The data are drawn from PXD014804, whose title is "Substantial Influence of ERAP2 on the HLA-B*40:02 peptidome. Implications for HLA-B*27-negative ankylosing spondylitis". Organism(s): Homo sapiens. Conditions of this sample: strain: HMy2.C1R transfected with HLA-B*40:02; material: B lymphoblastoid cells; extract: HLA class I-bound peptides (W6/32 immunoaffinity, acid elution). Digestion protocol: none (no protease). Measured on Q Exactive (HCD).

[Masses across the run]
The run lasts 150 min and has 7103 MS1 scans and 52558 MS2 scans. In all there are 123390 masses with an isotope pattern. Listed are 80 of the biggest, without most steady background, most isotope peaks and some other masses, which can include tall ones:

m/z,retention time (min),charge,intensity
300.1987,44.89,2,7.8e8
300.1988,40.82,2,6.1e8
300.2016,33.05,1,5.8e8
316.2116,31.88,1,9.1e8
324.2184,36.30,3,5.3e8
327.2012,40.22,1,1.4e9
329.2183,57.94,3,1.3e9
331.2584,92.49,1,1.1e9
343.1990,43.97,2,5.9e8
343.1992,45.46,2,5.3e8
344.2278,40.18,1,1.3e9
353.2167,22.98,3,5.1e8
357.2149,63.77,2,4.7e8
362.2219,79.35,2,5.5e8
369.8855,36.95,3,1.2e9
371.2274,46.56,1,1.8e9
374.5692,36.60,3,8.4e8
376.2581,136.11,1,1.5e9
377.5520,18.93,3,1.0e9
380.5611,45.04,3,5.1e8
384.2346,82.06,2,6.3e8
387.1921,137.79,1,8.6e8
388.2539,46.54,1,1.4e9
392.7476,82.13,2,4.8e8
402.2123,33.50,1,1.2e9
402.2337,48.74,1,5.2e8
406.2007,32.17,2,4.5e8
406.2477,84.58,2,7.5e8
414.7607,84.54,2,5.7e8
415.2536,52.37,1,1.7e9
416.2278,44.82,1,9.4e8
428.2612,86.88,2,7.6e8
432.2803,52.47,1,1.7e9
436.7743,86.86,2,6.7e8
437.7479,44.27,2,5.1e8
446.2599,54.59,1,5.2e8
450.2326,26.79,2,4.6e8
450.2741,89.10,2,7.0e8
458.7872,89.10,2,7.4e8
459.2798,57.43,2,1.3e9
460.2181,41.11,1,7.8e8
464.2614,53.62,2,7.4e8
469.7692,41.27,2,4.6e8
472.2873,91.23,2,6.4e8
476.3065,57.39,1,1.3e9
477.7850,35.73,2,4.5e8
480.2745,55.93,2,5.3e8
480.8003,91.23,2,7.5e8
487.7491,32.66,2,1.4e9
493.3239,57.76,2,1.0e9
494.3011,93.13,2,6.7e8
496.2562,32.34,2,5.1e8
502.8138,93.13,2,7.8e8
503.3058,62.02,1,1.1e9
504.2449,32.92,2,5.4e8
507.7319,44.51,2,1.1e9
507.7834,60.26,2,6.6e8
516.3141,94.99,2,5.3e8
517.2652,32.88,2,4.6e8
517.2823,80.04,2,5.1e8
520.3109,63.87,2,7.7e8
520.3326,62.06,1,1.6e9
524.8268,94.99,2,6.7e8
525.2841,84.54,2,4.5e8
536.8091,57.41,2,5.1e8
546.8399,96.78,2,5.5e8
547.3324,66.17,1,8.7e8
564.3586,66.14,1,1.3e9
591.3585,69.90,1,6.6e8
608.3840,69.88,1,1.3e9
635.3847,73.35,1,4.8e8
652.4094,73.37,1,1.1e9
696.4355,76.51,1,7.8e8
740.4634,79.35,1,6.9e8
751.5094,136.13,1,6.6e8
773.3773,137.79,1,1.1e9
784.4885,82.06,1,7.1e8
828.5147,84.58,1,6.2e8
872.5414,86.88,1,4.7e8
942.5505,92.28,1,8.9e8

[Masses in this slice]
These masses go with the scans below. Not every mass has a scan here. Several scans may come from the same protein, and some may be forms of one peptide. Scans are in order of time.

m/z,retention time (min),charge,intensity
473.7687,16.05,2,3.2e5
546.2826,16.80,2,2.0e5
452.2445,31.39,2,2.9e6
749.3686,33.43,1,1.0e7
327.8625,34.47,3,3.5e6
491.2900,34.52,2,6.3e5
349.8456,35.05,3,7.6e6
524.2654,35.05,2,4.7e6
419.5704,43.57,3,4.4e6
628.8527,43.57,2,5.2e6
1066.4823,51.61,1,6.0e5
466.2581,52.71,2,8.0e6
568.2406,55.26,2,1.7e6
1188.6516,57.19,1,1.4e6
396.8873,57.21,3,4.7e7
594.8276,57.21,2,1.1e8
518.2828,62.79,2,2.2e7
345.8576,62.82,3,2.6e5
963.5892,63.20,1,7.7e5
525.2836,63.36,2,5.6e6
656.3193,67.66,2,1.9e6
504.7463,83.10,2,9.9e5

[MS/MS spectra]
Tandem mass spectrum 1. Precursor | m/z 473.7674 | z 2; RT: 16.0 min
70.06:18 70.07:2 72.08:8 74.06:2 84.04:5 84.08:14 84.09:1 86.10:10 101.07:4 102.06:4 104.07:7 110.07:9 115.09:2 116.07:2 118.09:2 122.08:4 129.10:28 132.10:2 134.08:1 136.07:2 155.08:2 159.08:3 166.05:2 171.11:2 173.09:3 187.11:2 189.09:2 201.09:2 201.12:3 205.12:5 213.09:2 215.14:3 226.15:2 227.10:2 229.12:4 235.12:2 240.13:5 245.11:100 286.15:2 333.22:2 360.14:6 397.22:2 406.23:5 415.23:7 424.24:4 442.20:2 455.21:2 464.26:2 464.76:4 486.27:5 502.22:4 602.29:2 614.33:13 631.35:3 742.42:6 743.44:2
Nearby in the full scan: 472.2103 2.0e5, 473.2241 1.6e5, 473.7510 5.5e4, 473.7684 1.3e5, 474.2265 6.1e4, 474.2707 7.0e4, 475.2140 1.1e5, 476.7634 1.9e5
Identified fragments: 118.09 y_1, 205.12 y_2, 333.22 y_3, 286.15 b_2, 486.27 b_4, 614.33 b_5, 742.42 b_6, 415.23 b_7(2+), 187.11 y_2-H2O, 406.23 b_7-H2O(2+), 72.08 imm(V), 74.06 imm(T), 84.04 imm(E-H2O), 84.08 imm(K-NH3), 101.07 imm(Q), 102.06 imm(E)
Proposed peptides: {"RETVQKSV": "98%"}

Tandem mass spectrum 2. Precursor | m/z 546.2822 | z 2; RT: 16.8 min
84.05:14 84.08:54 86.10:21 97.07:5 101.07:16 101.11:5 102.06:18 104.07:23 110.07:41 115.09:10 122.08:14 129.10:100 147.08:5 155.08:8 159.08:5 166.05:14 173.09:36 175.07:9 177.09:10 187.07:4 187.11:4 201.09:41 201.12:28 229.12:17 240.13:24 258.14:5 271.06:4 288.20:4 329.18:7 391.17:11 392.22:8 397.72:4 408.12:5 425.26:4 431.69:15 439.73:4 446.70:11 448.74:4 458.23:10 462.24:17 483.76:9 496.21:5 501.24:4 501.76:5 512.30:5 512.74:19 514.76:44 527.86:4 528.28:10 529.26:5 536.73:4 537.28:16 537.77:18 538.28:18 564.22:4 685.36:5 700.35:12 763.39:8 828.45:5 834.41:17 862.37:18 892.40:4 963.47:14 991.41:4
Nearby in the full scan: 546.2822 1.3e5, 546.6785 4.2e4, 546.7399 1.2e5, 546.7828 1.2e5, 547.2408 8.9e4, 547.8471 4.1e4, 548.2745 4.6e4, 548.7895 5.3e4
Identified fragments: 177.09 y_2, 392.22 y_4, 763.39 y_7, 834.41 y_8, 963.47 y_9, 258.14 b_2, 329.18 b_3, 458.23 b_4, 700.35 b_6, 828.45 b_7, 501.76 b_9(2+), 159.08 y_2-H2O, 240.13 b_2-H2O, 101.11 a_1, 537.28 precursor-H2O(2+), 537.77 precursor-NH3(2+), 84.05 imm(E-H2O), 84.08 imm(K-NH3), 86.10 imm(L/I), 102.06 imm(E), 538.28 precursor-NH3(2+)+i
Proposed peptides: {"KEAELEKSSA": "99%"}

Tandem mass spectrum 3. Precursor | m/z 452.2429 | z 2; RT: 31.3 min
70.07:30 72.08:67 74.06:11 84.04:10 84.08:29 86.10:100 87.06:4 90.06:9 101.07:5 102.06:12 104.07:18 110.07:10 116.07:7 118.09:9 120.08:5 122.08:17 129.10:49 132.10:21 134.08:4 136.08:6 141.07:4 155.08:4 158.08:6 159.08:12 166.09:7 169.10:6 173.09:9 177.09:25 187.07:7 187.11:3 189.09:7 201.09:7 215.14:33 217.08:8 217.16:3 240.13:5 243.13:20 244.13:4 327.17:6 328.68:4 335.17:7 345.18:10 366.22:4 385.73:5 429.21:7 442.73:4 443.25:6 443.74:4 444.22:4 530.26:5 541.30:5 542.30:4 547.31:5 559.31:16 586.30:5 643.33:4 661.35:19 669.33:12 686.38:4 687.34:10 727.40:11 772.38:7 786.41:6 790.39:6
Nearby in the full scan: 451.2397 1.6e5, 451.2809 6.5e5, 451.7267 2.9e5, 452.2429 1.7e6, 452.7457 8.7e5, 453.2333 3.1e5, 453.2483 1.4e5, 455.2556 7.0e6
Identified fragments: 90.06 y_1, 177.09 y_2, 244.13 b_2, 345.18 b_3, 559.31 b_5, 328.68 b_6(2+), 727.40 b_7, 159.08 y_2-H2O, 327.17 b_3-H2O, 541.30 b_5-H2O, 443.74 precursor-NH3(2+), 70.07 imm(P), 74.06 imm(T), 84.08 imm(K-NH3), 86.10 imm(L/I)
Proposed peptides: {"KDTTLPASA": "99%"}

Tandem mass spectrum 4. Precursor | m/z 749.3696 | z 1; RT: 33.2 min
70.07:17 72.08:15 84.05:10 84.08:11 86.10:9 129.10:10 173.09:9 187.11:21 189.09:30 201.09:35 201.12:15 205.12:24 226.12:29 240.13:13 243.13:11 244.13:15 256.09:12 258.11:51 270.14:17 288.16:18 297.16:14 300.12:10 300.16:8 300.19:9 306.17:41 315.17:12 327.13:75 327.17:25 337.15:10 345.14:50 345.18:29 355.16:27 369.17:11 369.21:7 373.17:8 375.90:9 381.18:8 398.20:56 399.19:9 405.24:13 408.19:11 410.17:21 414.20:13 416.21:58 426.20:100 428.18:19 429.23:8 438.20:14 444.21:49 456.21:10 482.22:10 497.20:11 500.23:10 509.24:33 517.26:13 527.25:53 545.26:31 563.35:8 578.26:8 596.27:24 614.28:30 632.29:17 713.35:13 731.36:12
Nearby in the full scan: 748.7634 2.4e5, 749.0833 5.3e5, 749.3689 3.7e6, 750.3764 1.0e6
Identified fragments: 205.12 y_2, 306.17 y_3, 405.24 y_4, 201.09 b_2, 258.11 b_3, 345.14 b_4, 444.21 b_5, 545.26 b_6, 632.29 b_7, 187.11 y_2-H2O, 288.16 y_3-H2O, 327.13 b_4-H2O, 426.20 b_5-H2O, 527.25 b_6-H2O, 614.28 b_7-H2O, 173.09 a_2, 416.21 a_5, 517.26 a_6, 731.36 precursor-H2O, 189.09 int(TS), 201.12 int(VT), 226.12 int(GSV-H2O), 244.13 int(GSV), 345.18 int(GSVT), 373.17 int(EGSV), 72.08 imm(V), 84.05 imm(E-H2O)
Proposed peptides: {"AEGSVTSV": "99%"}

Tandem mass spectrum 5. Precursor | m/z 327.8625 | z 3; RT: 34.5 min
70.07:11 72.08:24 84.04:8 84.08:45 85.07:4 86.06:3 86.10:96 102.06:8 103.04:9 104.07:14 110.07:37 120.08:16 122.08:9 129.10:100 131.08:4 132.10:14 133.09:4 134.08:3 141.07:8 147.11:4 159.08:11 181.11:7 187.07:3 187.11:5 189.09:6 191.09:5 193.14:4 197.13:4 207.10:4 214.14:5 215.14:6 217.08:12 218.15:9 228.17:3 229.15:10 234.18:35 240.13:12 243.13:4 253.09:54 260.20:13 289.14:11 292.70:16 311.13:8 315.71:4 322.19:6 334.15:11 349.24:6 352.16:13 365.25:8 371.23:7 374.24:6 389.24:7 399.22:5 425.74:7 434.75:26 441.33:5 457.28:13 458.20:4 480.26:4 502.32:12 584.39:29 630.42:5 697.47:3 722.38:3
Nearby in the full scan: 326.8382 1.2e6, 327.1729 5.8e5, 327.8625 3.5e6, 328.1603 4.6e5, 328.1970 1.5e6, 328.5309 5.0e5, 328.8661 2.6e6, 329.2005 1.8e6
Identified fragments: 132.10 y_1, 260.20 y_2, 389.24 y_3, 502.32 y_4, 630.42 y_5, 315.71 y_5(2+), 365.25 y_6(2+), 253.09 b_2, 352.16 b_3, 480.26 b_4, 722.38 b_6, 425.74 b_7(2+), 371.23 y_3-H2O, 334.15 b_3-H2O, 322.19 precursor-NH3(3+), 72.08 imm(V), 84.04 imm(E-H2O), 84.08 imm(K-NH3), 86.10 imm(L/I), 102.06 imm(E), 110.07 imm(H)
Proposed peptides: {"HDVKLEKL": "99%"}

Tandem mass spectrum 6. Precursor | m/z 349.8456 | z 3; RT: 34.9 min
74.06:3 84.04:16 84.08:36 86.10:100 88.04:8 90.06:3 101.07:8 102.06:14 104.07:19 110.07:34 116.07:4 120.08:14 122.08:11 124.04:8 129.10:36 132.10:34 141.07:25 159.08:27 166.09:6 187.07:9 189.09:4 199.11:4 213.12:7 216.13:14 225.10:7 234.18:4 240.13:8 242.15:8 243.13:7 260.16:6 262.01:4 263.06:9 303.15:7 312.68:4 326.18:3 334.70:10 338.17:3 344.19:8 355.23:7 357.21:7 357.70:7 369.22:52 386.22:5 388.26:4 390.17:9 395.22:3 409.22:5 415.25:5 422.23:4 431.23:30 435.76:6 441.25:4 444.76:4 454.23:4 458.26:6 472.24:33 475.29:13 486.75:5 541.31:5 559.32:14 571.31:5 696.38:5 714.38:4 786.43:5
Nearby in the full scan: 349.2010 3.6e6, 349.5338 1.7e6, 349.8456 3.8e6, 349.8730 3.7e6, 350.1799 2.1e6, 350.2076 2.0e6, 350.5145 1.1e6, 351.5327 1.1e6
Identified fragments: 166.09 y_1, 303.15 y_2, 390.17 y_3, 431.23 y_7(2+), 187.07 b_2, 243.13 y_4-H2O(2+), 422.23 y_7-H2O(2+), 486.75 y_8-H2O(2+), 159.08 a_2, 74.06 imm(T), 84.04 imm(E-H2O), 86.10 imm(L/I), 102.06 imm(E), 110.07 imm(H), 120.08 imm(F)
Proposed peptides: {"GETRTISHF": "95%"}
Another precursor seems to contribute: KEVDVSKQL, 3+, precursor 349.20. Ions: 132.10 y_1, 260.16 y_2, 357.21 b_3, 388.26 y_3, 472.24 b_4, 475.29 y_4, 571.31 b_5, 786.43 b_7

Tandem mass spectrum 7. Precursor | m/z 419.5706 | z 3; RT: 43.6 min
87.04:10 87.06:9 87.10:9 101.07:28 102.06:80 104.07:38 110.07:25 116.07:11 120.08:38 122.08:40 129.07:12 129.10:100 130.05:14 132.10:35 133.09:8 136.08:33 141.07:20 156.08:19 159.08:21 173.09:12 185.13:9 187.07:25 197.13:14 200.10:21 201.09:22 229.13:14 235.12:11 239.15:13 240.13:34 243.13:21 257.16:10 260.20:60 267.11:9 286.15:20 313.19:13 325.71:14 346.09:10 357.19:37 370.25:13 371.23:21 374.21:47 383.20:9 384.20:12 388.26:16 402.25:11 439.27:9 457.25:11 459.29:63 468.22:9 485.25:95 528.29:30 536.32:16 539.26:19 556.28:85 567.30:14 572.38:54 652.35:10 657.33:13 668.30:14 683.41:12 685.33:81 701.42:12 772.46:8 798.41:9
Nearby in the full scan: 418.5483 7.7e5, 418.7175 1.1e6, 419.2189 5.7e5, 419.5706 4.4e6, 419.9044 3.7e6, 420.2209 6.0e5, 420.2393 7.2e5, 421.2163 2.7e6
Identified fragments: 132.10 y_1, 260.20 y_2, 388.26 y_3, 459.29 y_4, 572.38 y_5, 701.42 y_6, 772.46 y_7, 286.15 b_2, 357.19 b_3, 485.25 b_4, 243.13 b_4(2+), 556.28 b_5, 685.33 b_6, 798.41 b_7, 370.25 y_3-H2O, 371.23 y_3-NH3, 683.41 y_6-H2O, 468.22 b_4-NH3, 539.26 b_5-NH3, 668.30 b_6-NH3, 457.25 a_4, 528.29 a_5, 657.33 a_6, 173.09 int(EA-CO), 185.13 int(LA), 200.10 int(AQ), 201.09 int(EA), 257.16 int(QK), 313.19 int(LAQ), 101.07 imm(Q), 102.06 imm(E)
Proposed peptides: {"REAQAELAQKL": "99%"}

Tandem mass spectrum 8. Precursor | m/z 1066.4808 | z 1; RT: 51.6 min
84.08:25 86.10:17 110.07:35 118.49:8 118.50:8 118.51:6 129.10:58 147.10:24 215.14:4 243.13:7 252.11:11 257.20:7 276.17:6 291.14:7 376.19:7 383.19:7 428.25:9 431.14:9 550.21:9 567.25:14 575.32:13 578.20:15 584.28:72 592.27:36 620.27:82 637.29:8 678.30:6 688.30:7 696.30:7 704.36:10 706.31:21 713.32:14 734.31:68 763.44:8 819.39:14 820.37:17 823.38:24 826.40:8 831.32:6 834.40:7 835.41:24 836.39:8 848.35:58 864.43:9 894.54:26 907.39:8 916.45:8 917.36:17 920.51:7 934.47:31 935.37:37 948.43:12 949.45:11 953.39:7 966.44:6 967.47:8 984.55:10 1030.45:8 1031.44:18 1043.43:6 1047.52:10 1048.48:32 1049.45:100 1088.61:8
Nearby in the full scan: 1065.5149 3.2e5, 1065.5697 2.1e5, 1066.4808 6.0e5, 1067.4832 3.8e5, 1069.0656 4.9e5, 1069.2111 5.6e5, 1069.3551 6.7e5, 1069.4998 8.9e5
Identified fragments: 584.28 y_5, 713.32 y_6, 826.40 y_7, 620.27 b_5, 734.31 b_6, 848.35 b_7, 935.37 b_8, 567.25 y_5-NH3, 696.30 y_6-NH3, 831.32 b_7-NH3, 917.36 b_8-H2O, 592.27 a_5, 907.39 a_8, 1048.48 precursor-H2O, 1049.45 precursor-NH3, 215.14 int(EL-CO), 243.13 int(EL), 252.11 int(HN), 86.10 imm(L/I), 110.07 imm(H)
Proposed peptides: {"(-17.03)-QELEHNNSL": "99%"}

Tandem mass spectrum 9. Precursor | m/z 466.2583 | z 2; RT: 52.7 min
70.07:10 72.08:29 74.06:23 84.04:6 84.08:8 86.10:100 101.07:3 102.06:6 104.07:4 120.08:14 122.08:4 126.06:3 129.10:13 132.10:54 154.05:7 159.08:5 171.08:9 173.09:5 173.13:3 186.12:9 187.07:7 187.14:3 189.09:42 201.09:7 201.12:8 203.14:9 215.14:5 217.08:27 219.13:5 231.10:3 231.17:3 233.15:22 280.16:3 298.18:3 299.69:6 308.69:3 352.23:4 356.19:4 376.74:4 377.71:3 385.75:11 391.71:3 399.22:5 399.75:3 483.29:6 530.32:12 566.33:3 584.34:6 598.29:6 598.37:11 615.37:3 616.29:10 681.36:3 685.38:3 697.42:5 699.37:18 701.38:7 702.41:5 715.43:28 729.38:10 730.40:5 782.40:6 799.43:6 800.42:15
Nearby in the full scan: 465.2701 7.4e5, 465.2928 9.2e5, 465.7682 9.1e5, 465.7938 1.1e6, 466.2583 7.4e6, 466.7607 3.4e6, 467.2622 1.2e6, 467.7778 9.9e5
Identified fragments: 132.10 y_1, 233.15 y_2, 530.32 y_5, 715.43 y_7, 217.08 b_2, 699.37 b_7, 800.42 b_8, 215.14 y_2-H2O, 697.42 y_7-H2O, 681.36 b_7-H2O, 782.40 b_8-H2O, 391.71 b_8-H2O(2+), 189.09 a_2, 159.08 int(EG-CO), 173.13 int(SL-CO), 186.12 int(GK), 187.07 int(EG), 201.12 int(SL), 280.16 int(PSL-H2O), 298.18 int(PSL), 399.22 int(PSLT), 70.07 imm(P), 74.06 imm(T), 84.04 imm(E-H2O), 84.08 imm(K-NH3), 86.10 imm(L/I), 102.06 imm(E)
Proposed peptides: {"SEGKPSLTL": "99%"}

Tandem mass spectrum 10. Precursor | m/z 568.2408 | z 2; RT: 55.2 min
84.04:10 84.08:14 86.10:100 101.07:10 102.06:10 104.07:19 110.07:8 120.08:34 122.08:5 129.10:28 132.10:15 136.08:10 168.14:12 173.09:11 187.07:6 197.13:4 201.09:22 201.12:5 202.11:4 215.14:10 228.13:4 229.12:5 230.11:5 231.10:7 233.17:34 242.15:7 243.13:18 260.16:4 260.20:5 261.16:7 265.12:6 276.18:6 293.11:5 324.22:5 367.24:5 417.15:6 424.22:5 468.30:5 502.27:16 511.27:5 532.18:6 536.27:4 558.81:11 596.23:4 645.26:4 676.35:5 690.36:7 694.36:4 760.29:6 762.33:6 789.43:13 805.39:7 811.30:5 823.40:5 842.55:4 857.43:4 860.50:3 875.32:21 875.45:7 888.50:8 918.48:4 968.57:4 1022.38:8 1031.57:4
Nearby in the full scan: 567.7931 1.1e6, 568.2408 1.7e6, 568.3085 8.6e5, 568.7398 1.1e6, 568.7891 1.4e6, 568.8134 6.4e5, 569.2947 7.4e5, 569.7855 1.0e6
Identified fragments: 417.15 y_3, 532.18 y_4, 645.26 y_5, 760.29 y_6, 875.32 y_7, 1022.38 y_8, 261.16 b_2, 102.06 y_1-CH4SO, 233.17 a_2, 86.10 imm(L/I), 110.07 imm(H), 120.08 imm(F)
Proposed peptides: {"LFDDIDHNM(+15.99)": "98%"}

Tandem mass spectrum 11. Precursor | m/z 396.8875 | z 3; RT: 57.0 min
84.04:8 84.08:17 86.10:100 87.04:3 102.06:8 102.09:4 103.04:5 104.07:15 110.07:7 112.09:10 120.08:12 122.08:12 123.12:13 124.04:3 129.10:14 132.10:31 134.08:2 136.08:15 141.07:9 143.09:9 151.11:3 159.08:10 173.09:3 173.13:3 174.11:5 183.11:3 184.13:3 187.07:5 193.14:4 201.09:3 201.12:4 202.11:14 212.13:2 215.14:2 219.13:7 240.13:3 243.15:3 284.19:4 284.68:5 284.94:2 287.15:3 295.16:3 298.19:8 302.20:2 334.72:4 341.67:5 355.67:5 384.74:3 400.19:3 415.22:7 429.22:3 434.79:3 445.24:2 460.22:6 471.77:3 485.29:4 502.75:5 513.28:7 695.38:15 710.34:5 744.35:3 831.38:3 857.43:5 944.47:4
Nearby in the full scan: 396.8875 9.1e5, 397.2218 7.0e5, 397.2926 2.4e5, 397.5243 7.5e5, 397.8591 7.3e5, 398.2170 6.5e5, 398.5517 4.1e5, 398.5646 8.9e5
Identified fragments: 132.10 y_1, 219.13 y_2, 744.35 b_6, 857.43 b_7, 429.22 b_7(2+), 201.12 y_2-H2O, 240.13 b_2-H2O, 84.04 imm(E-H2O), 84.08 imm(K-NH3), 86.10 imm(L/I), 102.06 imm(E)
Proposed peptides: {"KEKNDEILSL": "90%"}

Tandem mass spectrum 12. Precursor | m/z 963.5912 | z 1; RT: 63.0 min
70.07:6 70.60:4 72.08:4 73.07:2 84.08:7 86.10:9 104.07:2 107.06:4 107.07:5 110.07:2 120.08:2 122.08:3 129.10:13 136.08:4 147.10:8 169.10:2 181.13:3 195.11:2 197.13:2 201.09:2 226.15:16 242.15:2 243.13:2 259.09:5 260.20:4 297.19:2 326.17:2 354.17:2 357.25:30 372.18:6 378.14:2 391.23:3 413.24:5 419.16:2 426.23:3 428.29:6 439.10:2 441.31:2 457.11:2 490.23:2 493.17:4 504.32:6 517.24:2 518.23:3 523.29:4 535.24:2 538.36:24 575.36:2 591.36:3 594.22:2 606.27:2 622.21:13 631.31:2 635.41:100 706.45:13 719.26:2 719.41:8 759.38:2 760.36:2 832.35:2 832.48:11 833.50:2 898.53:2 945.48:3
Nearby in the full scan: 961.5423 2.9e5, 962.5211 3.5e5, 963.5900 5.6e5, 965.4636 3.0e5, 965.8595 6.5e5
Identified fragments: 441.31 y_4, 538.36 y_5, 635.41 y_6, 706.45 y_7, 426.23 b_4, 523.29 b_5, 719.41 b_7, 832.48 b_8, 169.10 int(AP), 195.11 int(PP), 197.13 int(PV), 201.09 int(EA), 391.23 int(PPPV), 504.32 int(PPPVL), 70.07 imm(P), 72.08 imm(V), 84.08 imm(K-NH3), 86.10 imm(L/I)
Proposed peptides: {"KEAPPPVLL": "99%"}
Another precursor seems to contribute: EEIYAPKL, 1+, precursor 962.52. Ions: 259.09 b_2, 260.20 y_2, 357.25 y_3, 372.18 b_3, 428.29 y_4, 535.24 b_4, 606.27 b_5

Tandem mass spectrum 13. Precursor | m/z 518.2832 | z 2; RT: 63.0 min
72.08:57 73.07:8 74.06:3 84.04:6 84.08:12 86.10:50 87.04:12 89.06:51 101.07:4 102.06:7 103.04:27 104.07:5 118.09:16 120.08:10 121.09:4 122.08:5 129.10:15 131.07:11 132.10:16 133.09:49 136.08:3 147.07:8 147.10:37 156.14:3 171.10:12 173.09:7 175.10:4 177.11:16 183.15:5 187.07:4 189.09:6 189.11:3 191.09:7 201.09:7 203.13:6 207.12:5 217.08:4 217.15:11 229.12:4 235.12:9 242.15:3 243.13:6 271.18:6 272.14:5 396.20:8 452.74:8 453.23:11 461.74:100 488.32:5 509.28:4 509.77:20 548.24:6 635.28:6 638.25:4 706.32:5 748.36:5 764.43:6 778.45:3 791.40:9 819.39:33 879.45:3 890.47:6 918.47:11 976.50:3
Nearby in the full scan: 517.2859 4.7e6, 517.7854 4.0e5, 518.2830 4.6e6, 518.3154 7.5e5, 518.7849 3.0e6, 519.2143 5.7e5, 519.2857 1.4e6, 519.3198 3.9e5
Identified fragments: 132.10 y_1, 488.32 y_4, 764.43 y_6, 879.45 y_7, 272.14 b_2, 548.24 b_4, 635.28 b_5, 748.36 b_6, 452.74 b_7(2+), 271.18 y_2-NH3, 509.28 precursor-H2O(2+), 509.77 precursor-NH3(2+), 84.04 imm(E-H2O), 86.10 imm(L/I), 102.06 imm(E), 120.08 imm(F)
Proposed peptides: {"RDFESIRL": "99%"}

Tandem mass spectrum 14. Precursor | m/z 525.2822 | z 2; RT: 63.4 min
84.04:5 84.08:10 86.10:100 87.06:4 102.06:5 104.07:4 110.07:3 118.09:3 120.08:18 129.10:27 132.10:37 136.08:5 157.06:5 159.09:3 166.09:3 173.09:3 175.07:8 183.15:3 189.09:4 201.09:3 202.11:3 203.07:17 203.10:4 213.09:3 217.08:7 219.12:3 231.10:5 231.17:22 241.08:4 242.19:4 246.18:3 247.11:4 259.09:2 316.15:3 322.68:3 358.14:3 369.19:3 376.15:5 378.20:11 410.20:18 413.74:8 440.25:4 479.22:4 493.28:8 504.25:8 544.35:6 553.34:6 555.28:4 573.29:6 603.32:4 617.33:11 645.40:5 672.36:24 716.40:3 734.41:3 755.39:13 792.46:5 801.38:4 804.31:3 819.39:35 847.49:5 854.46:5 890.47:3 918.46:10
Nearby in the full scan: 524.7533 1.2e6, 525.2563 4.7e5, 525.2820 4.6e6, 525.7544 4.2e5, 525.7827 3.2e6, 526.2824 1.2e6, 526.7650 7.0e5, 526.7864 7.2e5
Identified fragments: 132.10 y_1, 231.17 y_2, 378.20 y_3, 734.41 y_6, 847.49 y_7, 203.07 b_2, 316.15 b_3, 573.29 b_5, 672.36 b_6, 819.39 b_7, 410.20 b_7(2+), 918.46 b_8, 716.40 y_6-H2O, 555.28 b_5-H2O, 755.39 b_7-CH4SO, 801.38 b_7-H2O, 854.46 b_8-CH4SO, 175.07 a_2, 890.47 a_8, 493.28 precursor-CH4SO(2+), 219.12 int(VM(+15.99)-CO), 242.19 int(LK), 247.11 int(VM(+15.99)), 358.14 int(EVM(+15.99)-H2O), 376.15 int(EVM(+15.99)), 504.25 int(KEVM(+15.99)), 84.04 imm(E-H2O), 84.08 imm(K-NH3), 86.10 imm(L/I), 102.06 imm(E)
Proposed peptides: {"SDLKEVM(+15.99)VL": "99%"}

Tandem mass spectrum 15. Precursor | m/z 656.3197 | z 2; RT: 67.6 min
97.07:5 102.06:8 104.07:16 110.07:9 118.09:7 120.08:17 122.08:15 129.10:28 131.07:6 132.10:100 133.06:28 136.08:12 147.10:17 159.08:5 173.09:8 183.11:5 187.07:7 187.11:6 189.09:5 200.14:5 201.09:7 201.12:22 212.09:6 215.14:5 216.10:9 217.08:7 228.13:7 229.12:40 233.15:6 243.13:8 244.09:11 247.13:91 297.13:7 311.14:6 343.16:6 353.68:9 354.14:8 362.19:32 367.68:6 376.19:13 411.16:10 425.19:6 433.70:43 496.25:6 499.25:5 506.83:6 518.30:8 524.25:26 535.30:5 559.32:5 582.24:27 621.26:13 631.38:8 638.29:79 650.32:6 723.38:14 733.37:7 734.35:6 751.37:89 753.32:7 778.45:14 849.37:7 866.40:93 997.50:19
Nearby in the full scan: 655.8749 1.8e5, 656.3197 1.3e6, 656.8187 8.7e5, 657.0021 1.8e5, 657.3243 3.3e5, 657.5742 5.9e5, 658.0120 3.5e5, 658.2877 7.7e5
Identified fragments: no ion series assigned
Proposed peptides: no confident match

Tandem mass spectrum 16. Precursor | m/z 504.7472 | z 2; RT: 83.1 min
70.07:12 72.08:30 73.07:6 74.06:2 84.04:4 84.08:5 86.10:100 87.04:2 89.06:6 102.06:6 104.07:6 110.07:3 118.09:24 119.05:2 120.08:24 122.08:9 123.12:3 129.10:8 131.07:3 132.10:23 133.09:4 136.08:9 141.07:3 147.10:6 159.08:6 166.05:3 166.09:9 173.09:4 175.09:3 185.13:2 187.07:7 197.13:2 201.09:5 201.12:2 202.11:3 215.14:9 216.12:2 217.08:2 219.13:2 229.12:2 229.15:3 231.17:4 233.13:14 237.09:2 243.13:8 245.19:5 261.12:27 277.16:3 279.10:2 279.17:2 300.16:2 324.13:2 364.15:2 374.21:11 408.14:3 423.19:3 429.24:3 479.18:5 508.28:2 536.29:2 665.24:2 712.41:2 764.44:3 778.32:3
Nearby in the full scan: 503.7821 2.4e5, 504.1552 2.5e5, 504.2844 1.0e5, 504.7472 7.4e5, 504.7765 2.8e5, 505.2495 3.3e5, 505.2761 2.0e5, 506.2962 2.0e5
Identified fragments: 118.09 y_1, 231.17 y_2, 187.07 b_2, 300.16 b_3, 778.32 b_7, 159.08 a_2, 364.15 int(YEA), 408.14 int(DYE), 479.18 int(DYEA), 72.08 imm(V), 84.04 imm(E-H2O), 86.10 imm(L/I), 102.06 imm(E), 136.08 imm(Y)
Proposed peptides: {"GEIDYEAIV": "85%", "other": "15%"}

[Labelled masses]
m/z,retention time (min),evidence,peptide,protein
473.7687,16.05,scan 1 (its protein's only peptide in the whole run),RETVQKSV,AVL9 (rests on one peptide)
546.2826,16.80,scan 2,KEAELEKSSA,HMMR
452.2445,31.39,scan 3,KDTTLPASA,HMMR
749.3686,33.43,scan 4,AEGSVTSV,XRCC5
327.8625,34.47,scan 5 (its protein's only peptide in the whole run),HDVKLEKL,CEP350 (rests on one peptide)
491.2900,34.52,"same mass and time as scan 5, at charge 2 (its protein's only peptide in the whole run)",HDVKLEKL,CEP350 (rests on one peptide)
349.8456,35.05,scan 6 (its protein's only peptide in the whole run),GETRTISHF,PTPN2 (rests on one peptide)
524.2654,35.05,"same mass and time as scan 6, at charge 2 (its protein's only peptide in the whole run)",GETRTISHF,PTPN2 (rests on one peptide)
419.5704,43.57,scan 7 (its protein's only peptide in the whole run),REAQAELAQKL,N4BP3 (rests on one peptide)
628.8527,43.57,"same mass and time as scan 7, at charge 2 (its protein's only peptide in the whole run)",REAQAELAQKL,N4BP3 (rests on one peptide)
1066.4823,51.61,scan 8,(-17.03)-QELEHNNSL,PDZD8
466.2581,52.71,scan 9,SEGKPSLTL,PRRC2A
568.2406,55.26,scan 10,LFDDIDHNM(+15.99),OGA
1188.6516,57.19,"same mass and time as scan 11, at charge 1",KEKNDEILSL,HMMR
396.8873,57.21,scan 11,KEKNDEILSL,HMMR
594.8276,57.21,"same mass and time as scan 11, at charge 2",KEKNDEILSL,HMMR
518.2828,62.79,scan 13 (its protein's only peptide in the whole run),RDFESIRL,TUBGCP4 (rests on one peptide)
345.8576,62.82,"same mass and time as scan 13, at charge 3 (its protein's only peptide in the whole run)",RDFESIRL,TUBGCP4 (rests on one peptide)
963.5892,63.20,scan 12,KEAPPPVLL,PRRC2A
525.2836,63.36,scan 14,SDLKEVM(+15.99)VL,IFI16
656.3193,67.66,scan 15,not assigned,-
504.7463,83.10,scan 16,GEIDYEAIV,PSMC6

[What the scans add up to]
- Scans 2, 3 and 11: 3 peptides of Hyaluronan mediated motility receptor (HMMR, O75330). These scans cover residues 58-66, 262-271 and 423-432 of its 724 residues.
- Scans 9 and 12: 2 peptides of Protein PRRC2A (PRRC2A, P48634). These scans cover residues 1271-1279 and 1338-1346 of its 2157 residues.